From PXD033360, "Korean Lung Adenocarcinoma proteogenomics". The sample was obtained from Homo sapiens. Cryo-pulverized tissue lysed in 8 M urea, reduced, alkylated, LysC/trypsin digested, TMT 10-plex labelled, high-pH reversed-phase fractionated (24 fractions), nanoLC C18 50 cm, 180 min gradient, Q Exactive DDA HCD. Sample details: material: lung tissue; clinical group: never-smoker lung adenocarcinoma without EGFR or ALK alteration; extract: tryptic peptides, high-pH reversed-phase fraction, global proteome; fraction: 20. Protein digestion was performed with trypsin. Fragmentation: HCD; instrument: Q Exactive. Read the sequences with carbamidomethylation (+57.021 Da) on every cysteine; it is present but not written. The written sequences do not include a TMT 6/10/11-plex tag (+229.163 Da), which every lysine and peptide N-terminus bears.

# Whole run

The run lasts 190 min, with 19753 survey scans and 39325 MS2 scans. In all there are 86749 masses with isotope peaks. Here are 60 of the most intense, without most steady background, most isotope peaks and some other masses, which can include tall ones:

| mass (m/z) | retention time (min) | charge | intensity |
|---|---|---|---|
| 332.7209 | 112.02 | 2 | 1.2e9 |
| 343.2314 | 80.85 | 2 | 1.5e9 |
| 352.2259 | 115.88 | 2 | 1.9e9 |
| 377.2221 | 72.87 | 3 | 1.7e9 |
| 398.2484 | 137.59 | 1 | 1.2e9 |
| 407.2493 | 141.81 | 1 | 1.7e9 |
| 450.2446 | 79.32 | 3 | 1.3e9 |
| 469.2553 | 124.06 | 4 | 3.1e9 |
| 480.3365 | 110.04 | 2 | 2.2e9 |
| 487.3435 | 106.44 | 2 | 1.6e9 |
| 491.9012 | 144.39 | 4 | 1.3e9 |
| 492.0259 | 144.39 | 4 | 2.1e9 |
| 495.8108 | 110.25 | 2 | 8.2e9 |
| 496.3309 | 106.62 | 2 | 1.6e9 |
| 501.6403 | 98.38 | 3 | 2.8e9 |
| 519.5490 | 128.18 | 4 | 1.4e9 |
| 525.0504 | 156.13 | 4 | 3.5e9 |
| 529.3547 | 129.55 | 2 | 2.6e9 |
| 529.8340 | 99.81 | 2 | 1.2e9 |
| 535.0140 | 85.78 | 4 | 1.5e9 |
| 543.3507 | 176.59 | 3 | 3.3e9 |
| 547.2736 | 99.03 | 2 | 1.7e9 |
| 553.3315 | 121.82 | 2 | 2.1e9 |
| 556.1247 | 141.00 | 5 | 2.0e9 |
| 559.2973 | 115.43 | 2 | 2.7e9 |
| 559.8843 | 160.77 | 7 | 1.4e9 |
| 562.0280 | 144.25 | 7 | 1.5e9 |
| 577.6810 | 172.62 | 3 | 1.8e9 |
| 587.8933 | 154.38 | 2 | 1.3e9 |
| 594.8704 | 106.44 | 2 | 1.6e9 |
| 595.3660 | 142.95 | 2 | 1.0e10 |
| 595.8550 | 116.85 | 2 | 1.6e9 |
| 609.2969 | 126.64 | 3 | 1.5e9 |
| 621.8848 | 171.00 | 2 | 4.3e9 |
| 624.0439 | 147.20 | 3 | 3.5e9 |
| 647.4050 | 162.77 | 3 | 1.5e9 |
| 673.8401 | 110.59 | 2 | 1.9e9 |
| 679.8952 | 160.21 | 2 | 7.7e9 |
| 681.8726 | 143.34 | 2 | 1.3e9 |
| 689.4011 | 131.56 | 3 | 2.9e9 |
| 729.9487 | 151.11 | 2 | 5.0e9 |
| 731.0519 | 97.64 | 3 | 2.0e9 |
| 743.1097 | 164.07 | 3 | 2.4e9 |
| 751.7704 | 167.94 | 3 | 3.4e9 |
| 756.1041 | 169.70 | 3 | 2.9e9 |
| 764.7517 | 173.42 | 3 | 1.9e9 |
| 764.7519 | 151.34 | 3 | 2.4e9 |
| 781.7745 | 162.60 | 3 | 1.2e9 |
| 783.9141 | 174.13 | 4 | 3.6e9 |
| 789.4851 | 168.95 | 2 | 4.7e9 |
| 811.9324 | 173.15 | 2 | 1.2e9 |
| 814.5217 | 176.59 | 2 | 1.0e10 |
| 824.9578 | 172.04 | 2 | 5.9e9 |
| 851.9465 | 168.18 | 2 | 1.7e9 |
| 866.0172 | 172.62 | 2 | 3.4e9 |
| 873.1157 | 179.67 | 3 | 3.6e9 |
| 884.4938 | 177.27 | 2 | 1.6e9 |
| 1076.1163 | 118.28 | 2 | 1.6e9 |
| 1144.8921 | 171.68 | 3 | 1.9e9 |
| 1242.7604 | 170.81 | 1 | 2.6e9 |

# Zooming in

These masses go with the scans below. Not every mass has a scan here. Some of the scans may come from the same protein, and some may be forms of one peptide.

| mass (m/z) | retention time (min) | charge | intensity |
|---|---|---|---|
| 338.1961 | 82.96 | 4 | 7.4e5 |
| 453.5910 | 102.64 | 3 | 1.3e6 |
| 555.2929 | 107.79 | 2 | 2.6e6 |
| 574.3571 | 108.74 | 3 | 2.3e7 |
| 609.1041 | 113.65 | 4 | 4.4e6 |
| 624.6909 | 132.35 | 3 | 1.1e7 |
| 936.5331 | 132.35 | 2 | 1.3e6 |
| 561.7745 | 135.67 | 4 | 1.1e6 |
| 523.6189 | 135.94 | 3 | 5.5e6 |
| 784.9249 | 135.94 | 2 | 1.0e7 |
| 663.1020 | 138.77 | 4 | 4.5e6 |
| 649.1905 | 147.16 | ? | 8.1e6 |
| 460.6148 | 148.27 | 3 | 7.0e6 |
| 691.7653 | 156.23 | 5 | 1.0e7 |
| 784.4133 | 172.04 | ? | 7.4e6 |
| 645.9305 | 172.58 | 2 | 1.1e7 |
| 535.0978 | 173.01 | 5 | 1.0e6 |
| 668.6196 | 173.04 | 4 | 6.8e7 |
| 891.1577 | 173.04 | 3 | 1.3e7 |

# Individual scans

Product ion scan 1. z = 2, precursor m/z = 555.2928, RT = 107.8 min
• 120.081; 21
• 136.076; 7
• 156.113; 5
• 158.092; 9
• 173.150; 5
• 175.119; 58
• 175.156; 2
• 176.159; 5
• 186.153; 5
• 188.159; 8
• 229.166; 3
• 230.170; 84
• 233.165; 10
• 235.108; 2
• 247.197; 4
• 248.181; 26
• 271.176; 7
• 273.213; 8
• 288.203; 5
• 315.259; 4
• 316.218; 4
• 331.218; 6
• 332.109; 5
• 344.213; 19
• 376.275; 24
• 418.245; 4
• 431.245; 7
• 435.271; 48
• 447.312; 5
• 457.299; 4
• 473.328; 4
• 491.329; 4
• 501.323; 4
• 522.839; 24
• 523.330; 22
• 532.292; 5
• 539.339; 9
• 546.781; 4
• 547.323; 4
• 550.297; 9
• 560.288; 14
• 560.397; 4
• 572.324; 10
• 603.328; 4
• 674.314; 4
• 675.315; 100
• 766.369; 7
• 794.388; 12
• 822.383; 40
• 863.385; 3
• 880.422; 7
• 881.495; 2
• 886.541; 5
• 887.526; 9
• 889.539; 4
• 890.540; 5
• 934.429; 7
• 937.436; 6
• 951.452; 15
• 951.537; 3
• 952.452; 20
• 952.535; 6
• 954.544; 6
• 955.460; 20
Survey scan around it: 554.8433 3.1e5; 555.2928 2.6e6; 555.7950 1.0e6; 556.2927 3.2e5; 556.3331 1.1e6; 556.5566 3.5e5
Ranking:
1. NSEDFIR (firm, 99%)
Source protein: TBC domain-containing protein kinase-like protein (TBCK, Q8TEA7)
Peak identities:
120.081 imm. F
158.092 y1-NH3
175.119 y1
230.170 cleaved tag
271.176 y2-NH3
288.203 y2
316.218 a1
332.109 int SED
344.213 b1
418.245 y3-NH3
431.245 b2
435.271 y3
532.292 a3
546.781 precursor-NH3++
550.297 y4
560.288 b3
675.315 b4
766.369 y6
794.388 a5
822.383 b5

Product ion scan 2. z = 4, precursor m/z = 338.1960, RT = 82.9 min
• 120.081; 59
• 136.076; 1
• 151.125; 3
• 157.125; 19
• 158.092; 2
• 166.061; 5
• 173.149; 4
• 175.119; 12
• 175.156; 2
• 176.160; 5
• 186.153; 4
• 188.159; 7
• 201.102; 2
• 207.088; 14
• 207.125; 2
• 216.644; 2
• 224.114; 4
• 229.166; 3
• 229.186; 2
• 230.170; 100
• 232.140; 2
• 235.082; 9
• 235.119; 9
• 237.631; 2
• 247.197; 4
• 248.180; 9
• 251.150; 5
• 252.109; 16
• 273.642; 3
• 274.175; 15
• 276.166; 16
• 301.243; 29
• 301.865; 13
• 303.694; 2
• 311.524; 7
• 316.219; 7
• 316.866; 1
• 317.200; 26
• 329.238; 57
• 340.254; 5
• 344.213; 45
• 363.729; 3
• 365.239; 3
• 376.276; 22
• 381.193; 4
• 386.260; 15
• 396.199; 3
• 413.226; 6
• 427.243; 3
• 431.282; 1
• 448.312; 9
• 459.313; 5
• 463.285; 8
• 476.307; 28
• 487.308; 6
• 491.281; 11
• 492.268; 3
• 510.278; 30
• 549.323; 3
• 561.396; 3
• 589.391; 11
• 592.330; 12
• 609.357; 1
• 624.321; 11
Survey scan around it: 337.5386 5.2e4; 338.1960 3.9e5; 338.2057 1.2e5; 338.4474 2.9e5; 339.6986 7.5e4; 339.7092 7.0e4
Ranking:
1. VFIHNPHTR (firm, 99%)
Source protein: BBSome complex member BBS2 (BBS2, Q9BXC9)
Peak identities:
120.081 imm. F
158.092 y1-NH3
175.119 y1
230.170 cleaved tag
276.166 y2
301.243 a1
329.238 b1
363.729 b4++
381.193 y6++
396.199 y3-NH3
413.226 y3
448.312 a2
476.307 b2
492.268 y4-H2O
510.278 y4
561.396 a3
589.391 b3
624.321 y5

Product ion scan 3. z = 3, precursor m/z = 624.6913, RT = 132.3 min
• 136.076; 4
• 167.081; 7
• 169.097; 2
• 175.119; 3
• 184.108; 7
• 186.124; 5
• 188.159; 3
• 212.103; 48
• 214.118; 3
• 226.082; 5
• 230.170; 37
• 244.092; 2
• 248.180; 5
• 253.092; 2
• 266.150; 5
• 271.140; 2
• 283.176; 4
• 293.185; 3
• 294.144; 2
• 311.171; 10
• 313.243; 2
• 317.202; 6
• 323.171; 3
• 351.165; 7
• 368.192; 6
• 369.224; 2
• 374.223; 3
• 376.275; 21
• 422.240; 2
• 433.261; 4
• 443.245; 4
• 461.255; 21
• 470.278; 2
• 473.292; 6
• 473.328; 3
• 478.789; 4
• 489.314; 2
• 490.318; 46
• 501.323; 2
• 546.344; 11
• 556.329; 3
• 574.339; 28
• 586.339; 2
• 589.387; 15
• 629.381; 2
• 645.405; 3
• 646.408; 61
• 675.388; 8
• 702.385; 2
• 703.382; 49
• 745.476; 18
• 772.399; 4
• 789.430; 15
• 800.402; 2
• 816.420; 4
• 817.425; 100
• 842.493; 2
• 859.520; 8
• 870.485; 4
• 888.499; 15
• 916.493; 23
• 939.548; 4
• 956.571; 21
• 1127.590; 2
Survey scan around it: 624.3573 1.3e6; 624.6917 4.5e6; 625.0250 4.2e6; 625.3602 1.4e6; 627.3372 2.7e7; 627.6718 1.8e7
Ranking:
1. SGSLENVPNVGVNK (firm, 99%)
Source protein: Biliverdin reductase A (BLVRA, P53004)
Peak identities:
184.108 int PN-CO
186.124 int NV-CO
212.103 int PN
214.118 int NV
226.082 int EN-H2O
230.170 cleaved tag
244.092 int EN
271.140 int NVG
311.171 int NVP
317.202 b1
368.192 int PNVG
374.223 b2
376.275 y1
433.261 a3
443.245 b3-H2O
461.255 b3
470.278 y7-NH3++
473.292 y2-NH3
478.789 y7++
490.318 y2
546.344 a4
556.329 b4-H2O
574.339 b4
589.387 y3
629.381 y4-NH3
646.408 y4
675.388 a5
703.382 b5
745.476 y5
789.430 a6
800.402 b6-NH3
817.425 b6
842.493 y6-NH3
859.520 y6
888.499 a7
916.493 b7
939.548 y7-NH3
956.571 y7
1127.590 b9

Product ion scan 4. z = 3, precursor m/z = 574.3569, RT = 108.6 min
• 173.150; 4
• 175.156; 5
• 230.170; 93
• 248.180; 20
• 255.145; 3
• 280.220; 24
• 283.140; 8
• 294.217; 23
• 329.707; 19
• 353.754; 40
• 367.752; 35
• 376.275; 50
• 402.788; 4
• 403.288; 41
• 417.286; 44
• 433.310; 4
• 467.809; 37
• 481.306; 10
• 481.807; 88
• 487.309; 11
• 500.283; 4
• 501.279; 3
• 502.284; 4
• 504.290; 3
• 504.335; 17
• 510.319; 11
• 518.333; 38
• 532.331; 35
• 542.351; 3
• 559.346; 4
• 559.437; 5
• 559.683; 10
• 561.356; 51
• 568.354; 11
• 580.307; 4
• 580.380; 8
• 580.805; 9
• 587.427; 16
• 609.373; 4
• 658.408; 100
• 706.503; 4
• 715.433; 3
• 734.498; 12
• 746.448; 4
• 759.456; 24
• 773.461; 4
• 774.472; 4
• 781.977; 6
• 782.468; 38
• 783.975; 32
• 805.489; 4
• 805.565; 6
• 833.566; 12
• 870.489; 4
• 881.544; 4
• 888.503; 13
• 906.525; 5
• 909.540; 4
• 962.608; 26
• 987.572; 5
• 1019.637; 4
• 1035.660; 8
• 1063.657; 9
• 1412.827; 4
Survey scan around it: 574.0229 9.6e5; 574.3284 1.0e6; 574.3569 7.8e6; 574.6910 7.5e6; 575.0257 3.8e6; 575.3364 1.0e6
Ranking:
1. KFVETPGQK (firm, 99%)
Source protein: Lupus La protein (SSB, P05455)
Peak identities:
230.170 cleaved tag
283.140 int PGQ
294.217 b1++
329.707 y4++
367.752 b2++
376.275 y1
417.286 b3++
481.807 b4++
487.309 y2-NH3
504.335 y2
532.331 b5++
559.437 a1
561.356 y3
568.354 precursor-H2O+++
587.427 b1
609.373 b7++
658.408 y4
706.503 a2
734.498 b2
759.456 y5
805.565 a3
833.566 b3
870.489 y6-H2O
888.503 y6
962.608 b4
987.572 y7
1035.660 a5
1063.657 b5

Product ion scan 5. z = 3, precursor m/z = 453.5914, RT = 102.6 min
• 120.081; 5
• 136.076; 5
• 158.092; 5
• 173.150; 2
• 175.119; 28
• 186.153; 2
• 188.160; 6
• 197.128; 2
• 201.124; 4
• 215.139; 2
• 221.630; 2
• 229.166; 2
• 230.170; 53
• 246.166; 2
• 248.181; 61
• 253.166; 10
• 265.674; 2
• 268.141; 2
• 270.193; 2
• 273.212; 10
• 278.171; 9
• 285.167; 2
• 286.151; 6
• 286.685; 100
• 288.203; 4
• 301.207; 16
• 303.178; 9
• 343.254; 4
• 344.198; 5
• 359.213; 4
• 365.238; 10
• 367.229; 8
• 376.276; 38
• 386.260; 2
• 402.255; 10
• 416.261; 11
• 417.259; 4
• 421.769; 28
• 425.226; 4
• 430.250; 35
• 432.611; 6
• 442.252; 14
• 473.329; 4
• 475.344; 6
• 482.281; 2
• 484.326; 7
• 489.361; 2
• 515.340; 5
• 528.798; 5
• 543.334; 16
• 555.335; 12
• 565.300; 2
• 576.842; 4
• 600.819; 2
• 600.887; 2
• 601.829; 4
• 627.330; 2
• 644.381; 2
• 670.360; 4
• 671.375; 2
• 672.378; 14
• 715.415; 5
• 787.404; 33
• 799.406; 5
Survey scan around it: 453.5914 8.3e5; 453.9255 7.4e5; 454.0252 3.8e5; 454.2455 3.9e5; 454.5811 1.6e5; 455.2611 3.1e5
Ranking:
1. AELEDLRQR (firm, 99%)
Source protein: E3 ubiquitin-protein ligase BRE1A (RNF20, Q5VTR2)
Peak identities:
158.092 y1-NH3
175.119 y1
221.630 y3-NH3++
230.170 cleaved tag
270.193 int LR
273.212 a1
278.171 y4-NH3++
285.167 y2-H2O
286.151 y2-NH3
286.685 y4++
301.207 b1
303.178 y2
344.198 y5++
402.255 a2
430.250 b2
442.252 y3-NH3
515.340 a3
528.798 b7++
543.334 b3
555.335 y4-NH3
644.381 a4
670.360 y5-NH3
672.378 b4
787.404 b5
799.406 y6-NH3

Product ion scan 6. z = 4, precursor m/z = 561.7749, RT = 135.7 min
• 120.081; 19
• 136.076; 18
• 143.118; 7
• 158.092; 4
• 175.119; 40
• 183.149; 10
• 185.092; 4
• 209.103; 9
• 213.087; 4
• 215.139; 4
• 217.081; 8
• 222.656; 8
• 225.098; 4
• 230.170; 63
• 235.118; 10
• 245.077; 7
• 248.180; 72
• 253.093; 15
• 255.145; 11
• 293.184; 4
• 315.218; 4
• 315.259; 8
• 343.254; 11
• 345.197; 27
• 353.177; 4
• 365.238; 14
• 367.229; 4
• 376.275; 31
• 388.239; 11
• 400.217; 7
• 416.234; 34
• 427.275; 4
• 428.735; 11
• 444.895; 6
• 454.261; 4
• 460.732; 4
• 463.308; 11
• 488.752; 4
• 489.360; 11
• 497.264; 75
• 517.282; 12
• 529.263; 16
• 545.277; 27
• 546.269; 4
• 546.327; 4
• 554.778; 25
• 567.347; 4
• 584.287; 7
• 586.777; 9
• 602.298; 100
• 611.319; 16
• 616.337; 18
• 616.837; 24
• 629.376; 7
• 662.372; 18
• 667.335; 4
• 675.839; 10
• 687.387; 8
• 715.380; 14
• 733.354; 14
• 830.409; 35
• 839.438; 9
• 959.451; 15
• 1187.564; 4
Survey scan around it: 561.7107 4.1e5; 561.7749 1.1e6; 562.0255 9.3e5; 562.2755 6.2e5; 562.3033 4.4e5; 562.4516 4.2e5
Ranking:
1. DAEGLDEIDHAEM(ox)ELRR (firm, 99%)
Source protein: Plasma membrane calcium-transporting ATPase 4 (ATP2B4, P23634)
Peak identities:
158.092 y1-NH3
175.119 y1
222.656 y3++
230.170 cleaved tag
345.197 b1
353.177 y8+++
388.239 a2
416.234 b2
427.275 y3-NH3
428.735 y7-CH4SO++
460.732 y7++
497.264 y8-CH4SO++
517.282 a3
529.263 y8++
545.277 b3
546.269 int M(ox)ELR
554.778 y9-CH4SO++
584.287 b4-H2O
586.777 y9++
602.298 b4
687.387 a5
715.380 b5
830.409 b6
959.451 b7
1187.564 b9

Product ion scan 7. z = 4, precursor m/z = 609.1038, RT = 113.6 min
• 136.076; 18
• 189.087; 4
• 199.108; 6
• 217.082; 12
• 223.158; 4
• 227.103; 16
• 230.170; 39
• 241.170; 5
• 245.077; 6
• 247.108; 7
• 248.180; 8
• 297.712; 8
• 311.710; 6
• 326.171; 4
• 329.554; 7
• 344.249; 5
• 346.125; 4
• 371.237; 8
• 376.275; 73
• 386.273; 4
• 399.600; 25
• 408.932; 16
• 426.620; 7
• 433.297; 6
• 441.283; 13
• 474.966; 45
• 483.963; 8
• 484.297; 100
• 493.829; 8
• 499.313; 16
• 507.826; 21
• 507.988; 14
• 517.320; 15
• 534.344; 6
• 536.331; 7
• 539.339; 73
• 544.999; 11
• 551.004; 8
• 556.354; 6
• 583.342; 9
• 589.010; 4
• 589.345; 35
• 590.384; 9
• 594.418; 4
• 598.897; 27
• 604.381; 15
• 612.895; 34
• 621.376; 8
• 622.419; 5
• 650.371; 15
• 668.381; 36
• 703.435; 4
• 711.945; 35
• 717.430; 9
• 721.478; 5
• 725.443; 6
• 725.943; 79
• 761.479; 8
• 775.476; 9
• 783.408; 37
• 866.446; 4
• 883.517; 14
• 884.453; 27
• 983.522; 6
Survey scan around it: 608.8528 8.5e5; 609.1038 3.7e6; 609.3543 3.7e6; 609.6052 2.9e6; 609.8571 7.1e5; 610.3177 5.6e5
Ranking:
1. RSPSKPLPEVTDEYK (firm, 99%)
Source protein: Lupus La protein (SSB, P05455)
Peak identities:
136.076 imm. Y
189.087 int TD-CO
199.108 int PE-CO
217.082 int TD
227.103 int PE
230.170 cleaved tag
245.077 int DE
326.171 int PEV
346.125 int TDE
371.237 b6+++
376.275 y1
386.273 b1
408.932 b7+++
441.283 b8+++
484.297 b9+++
499.313 b5-NH3++
507.826 b5++
517.320 b10+++
539.339 y2
551.004 b11+++
556.354 b6++
589.345 b12+++
604.381 b7-NH3++
612.895 b7++
650.371 y3-H2O
668.381 y3
717.430 b9-NH3++
725.943 b9++
775.476 b10++
783.408 y4
866.446 y5-H2O
883.517 b12++
884.453 y5
983.522 y6

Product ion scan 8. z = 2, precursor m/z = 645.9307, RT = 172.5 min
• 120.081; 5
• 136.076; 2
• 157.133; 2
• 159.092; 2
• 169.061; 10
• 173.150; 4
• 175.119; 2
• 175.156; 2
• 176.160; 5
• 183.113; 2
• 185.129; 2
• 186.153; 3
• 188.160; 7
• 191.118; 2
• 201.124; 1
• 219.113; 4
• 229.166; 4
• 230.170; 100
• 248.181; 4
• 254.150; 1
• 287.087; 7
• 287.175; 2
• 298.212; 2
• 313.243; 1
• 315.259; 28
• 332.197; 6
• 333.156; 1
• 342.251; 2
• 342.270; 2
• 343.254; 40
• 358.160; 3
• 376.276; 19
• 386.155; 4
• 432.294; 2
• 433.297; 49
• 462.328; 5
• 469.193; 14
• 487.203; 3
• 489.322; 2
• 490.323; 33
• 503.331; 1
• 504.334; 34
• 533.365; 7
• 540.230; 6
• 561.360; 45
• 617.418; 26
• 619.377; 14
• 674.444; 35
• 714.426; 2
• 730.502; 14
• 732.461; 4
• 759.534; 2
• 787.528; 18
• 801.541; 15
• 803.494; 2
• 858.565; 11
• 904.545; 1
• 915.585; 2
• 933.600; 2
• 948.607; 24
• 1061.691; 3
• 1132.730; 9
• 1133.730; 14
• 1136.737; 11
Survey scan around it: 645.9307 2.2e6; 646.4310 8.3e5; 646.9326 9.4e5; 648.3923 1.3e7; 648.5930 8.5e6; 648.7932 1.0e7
Ranking:
1. IFALLAGK (good, 90%)
Source protein: Nuclear pore complex protein Nup98-Nup96 (NUP98, P52948)
Peak identities:
120.081 imm. F
157.133 int AL-CO
185.129 int AL
191.118 int FA-CO
219.113 int FA
230.170 cleaved tag
298.212 int ALL
315.259 a1
332.197 int FAL
343.254 b1
376.276 y1
433.297 y2
462.328 a2
490.323 b2
504.334 y3
533.365 a3
561.360 b3
617.418 y4
674.444 b4
730.502 y5
759.534 a5
787.528 b5
801.541 y6
858.565 b6
915.585 b7
948.607 y7

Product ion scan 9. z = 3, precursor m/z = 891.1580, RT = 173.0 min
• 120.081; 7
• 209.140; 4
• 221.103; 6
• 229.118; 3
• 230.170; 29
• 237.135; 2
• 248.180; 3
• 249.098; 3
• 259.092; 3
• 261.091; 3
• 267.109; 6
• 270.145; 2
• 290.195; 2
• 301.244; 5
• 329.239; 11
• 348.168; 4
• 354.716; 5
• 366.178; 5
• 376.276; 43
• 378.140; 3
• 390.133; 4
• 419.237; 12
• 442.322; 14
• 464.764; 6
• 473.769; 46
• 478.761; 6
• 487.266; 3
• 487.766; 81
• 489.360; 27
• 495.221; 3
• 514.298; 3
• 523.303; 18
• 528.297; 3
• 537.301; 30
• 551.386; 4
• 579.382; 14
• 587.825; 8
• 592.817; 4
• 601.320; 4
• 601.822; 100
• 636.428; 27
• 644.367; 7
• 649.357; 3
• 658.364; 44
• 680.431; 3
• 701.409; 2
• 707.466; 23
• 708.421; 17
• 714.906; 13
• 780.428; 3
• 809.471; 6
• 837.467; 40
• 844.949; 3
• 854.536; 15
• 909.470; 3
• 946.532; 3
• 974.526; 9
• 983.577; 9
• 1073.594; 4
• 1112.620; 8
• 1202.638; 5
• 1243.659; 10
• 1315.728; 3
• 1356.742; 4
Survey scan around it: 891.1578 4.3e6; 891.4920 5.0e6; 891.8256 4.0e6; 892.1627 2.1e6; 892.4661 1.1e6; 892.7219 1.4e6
Ranking:
1. VLHEEHVELLMEEFAFLK (firm, 99%)
Source protein: Biliverdin reductase A (BLVRA, P53004)
Peak identities:
120.081 imm. F
209.140 int HV-CO
229.118 int VE
230.170 cleaved tag
237.135 int HV
249.098 int HE-H2O
259.092 int EE
261.091 int ME
267.109 int HE
290.195 b3++
301.244 a1
329.239 b1
348.168 int EHV-H2O
354.716 b4++
366.178 int EHV
376.276 y1
390.133 int MEE
419.237 b5++
442.322 b2
478.761 b6-H2O++
487.766 b6++
489.360 y2
495.221 int EEHV
528.297 b7-H2O++
537.301 b7++
551.386 a3
579.382 b3
592.817 b8-H2O++
601.822 b8++
636.428 y3
649.357 b9-H2O++
658.364 b9++
680.431 a4
707.466 y4
708.421 b4
714.906 b10++
780.428 b11++
809.471 a5
837.467 b5
844.949 b12++
854.536 y5
909.470 b13++
946.532 a6
974.526 b6
983.577 y6
1073.594 b7
1112.620 y7
1202.638 b8
1243.659 y8
1315.728 b9
1356.742 y9

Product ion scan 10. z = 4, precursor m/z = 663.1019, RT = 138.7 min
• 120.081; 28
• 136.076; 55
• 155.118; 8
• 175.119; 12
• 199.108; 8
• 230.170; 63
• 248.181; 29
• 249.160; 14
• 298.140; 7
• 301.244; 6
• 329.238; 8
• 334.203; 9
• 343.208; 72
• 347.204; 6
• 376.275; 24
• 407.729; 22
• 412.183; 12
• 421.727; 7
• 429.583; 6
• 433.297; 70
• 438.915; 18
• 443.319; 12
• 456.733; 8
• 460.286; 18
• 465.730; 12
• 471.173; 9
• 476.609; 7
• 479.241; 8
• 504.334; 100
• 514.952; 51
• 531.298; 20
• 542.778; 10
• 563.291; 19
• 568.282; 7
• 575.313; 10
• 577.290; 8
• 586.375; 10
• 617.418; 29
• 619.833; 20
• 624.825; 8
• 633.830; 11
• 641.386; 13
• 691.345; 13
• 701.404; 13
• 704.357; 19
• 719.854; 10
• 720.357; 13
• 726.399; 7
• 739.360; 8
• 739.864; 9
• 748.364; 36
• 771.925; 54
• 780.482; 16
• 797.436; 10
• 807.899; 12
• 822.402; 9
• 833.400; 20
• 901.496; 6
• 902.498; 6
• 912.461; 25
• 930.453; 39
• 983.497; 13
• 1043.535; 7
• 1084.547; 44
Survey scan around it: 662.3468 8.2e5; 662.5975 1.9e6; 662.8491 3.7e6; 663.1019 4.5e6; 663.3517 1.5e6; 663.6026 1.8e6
Ranking:
1. VSDM(ox)VEDKLDLPEEDITAR (good, 90%)
Source protein: Neurobeachin-like protein 1 (NBEAL1, Q6ZS30)
Peak identities:
175.119 y1
230.170 cleaved tag
301.244 a1
329.238 b1
347.204 y3
460.286 y4
465.730 y8++
531.298 b3
575.313 y5
704.357 y6
833.400 y7
930.453 y8
1043.535 y9

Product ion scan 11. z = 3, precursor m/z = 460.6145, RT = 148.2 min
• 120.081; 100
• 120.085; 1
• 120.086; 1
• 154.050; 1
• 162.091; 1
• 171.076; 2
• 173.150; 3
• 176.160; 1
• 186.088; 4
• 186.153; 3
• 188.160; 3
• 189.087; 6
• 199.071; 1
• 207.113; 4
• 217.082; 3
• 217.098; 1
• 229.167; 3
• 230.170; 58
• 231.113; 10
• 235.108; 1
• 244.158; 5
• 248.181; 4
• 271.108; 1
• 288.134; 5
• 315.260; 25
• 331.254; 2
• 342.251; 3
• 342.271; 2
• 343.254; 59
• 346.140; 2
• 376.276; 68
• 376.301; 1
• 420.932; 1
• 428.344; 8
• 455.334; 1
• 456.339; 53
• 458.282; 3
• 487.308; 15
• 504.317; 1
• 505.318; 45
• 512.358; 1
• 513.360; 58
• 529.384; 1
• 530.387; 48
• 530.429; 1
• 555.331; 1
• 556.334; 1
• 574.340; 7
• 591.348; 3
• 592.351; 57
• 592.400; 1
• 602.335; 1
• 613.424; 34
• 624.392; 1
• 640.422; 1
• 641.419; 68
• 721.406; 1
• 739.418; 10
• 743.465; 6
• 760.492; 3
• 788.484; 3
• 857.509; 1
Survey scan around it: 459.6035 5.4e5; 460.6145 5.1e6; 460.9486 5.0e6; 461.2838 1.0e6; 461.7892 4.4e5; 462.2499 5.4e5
Ranking:
1. LLGQFSEK (firm, 99%)
Source protein: Biliverdin reductase A (BLVRA, P53004)
Peak identities:
120.081 imm. F
186.088 int GQ
189.087 int SE-CO
199.071 int SE-H2O
207.113 int FS-CO
217.082 int SE
217.098 int FS-H2O
230.170 cleaved tag
235.108 int FS
244.158 y2-H2O++
315.260 a1
343.254 b1
376.276 y1
428.344 a2
456.339 b2
487.308 y2-H2O
505.318 y2
513.360 b3
574.340 y3-H2O
592.351 y3
613.424 a4
624.392 b4-NH3
641.419 b4
721.406 y4-H2O
739.418 y4
760.492 a5
788.484 b5
857.509 b6-H2O

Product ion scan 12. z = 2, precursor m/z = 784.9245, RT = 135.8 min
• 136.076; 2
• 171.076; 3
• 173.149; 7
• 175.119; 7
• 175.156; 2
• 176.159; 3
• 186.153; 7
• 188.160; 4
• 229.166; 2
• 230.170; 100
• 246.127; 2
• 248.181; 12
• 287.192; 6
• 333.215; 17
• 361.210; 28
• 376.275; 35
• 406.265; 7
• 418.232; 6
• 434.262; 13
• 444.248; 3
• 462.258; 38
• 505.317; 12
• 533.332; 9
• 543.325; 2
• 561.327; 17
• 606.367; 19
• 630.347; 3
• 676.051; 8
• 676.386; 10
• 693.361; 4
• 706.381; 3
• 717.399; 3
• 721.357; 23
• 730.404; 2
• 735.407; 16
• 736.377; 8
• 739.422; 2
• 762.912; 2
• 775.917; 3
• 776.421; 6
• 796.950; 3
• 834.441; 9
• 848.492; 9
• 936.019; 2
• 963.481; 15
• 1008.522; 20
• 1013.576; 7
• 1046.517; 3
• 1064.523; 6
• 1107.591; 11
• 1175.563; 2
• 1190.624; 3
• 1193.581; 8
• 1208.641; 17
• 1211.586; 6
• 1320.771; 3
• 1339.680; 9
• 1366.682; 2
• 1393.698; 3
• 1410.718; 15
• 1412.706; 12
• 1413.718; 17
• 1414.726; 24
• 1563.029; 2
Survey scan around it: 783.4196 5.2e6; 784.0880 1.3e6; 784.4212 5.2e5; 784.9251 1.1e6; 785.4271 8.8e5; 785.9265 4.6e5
Ranking:
1. MTVCLETEK (firm, 99%)
Source protein: Biliverdin reductase A (BLVRA, P53004)
Peak identities:
230.170 cleaved tag
333.215 a1
361.210 b1
376.275 y1
434.262 a2
444.248 b2-H2O
462.258 b2
505.317 y2
533.332 a3
561.327 b3
606.367 y3
693.361 a4
717.399 y4-H2O
721.357 b4
735.407 y4
775.917 precursor-H2O++
834.441 b5
848.492 y5
963.481 b6
1008.522 y6
1046.517 b7-H2O
1064.523 b7
1107.591 y7
1175.563 b8-H2O
1190.624 y8-H2O
1193.581 b8
1208.641 y8

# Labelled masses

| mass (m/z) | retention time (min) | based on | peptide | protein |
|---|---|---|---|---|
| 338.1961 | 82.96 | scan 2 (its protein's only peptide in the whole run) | VFIHNPHTR | BBS2 (rests on one peptide) |
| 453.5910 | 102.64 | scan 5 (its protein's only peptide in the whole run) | AELEDLRQR | RNF20 (rests on one peptide) |
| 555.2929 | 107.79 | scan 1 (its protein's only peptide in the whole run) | NSEDFIR | TBCK (rests on one peptide) |
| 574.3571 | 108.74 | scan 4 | KFVETPGQK | SSB |
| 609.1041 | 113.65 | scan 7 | RSPSKPLPEVTDEYK | SSB |
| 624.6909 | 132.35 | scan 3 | SGSLENVPNVGVNK | BLVRA |
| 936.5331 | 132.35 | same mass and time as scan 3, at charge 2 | SGSLENVPNVGVNK | BLVRA |
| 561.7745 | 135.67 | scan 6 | DAEGLDEIDHAEM(ox)ELRR | ATP2B4 |
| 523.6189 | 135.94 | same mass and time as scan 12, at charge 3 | MTVCLETEK | BLVRA |
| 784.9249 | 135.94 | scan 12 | MTVCLETEK | BLVRA |
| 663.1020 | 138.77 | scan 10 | VSDM(ox)VEDKLDLPEEDITAR | NBEAL1 |
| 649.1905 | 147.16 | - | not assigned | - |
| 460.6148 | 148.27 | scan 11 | LLGQFSEK | BLVRA |
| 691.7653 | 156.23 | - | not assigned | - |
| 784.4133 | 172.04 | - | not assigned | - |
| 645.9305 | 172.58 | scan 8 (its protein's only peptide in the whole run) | IFALLAGK | NUP98 (rests on one peptide) |
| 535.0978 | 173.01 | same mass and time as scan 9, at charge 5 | VLHEEHVELLMEEFAFLK | BLVRA |
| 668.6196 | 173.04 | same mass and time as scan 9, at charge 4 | VLHEEHVELLMEEFAFLK | BLVRA |
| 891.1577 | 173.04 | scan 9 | VLHEEHVELLMEEFAFLK | BLVRA |

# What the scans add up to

- Scans 3, 9, 11 and 12: 4 peptides of Biliverdin reductase A (BLVRA, P53004). These scans cover residues 120-137, 201-209, 235-248 and 262-269 of its 296 residues.
- Scans 4 and 7: 2 peptides of Lupus La protein (SSB, P05455). These scans cover residues 91-105 and 166-174 of its 408 residues.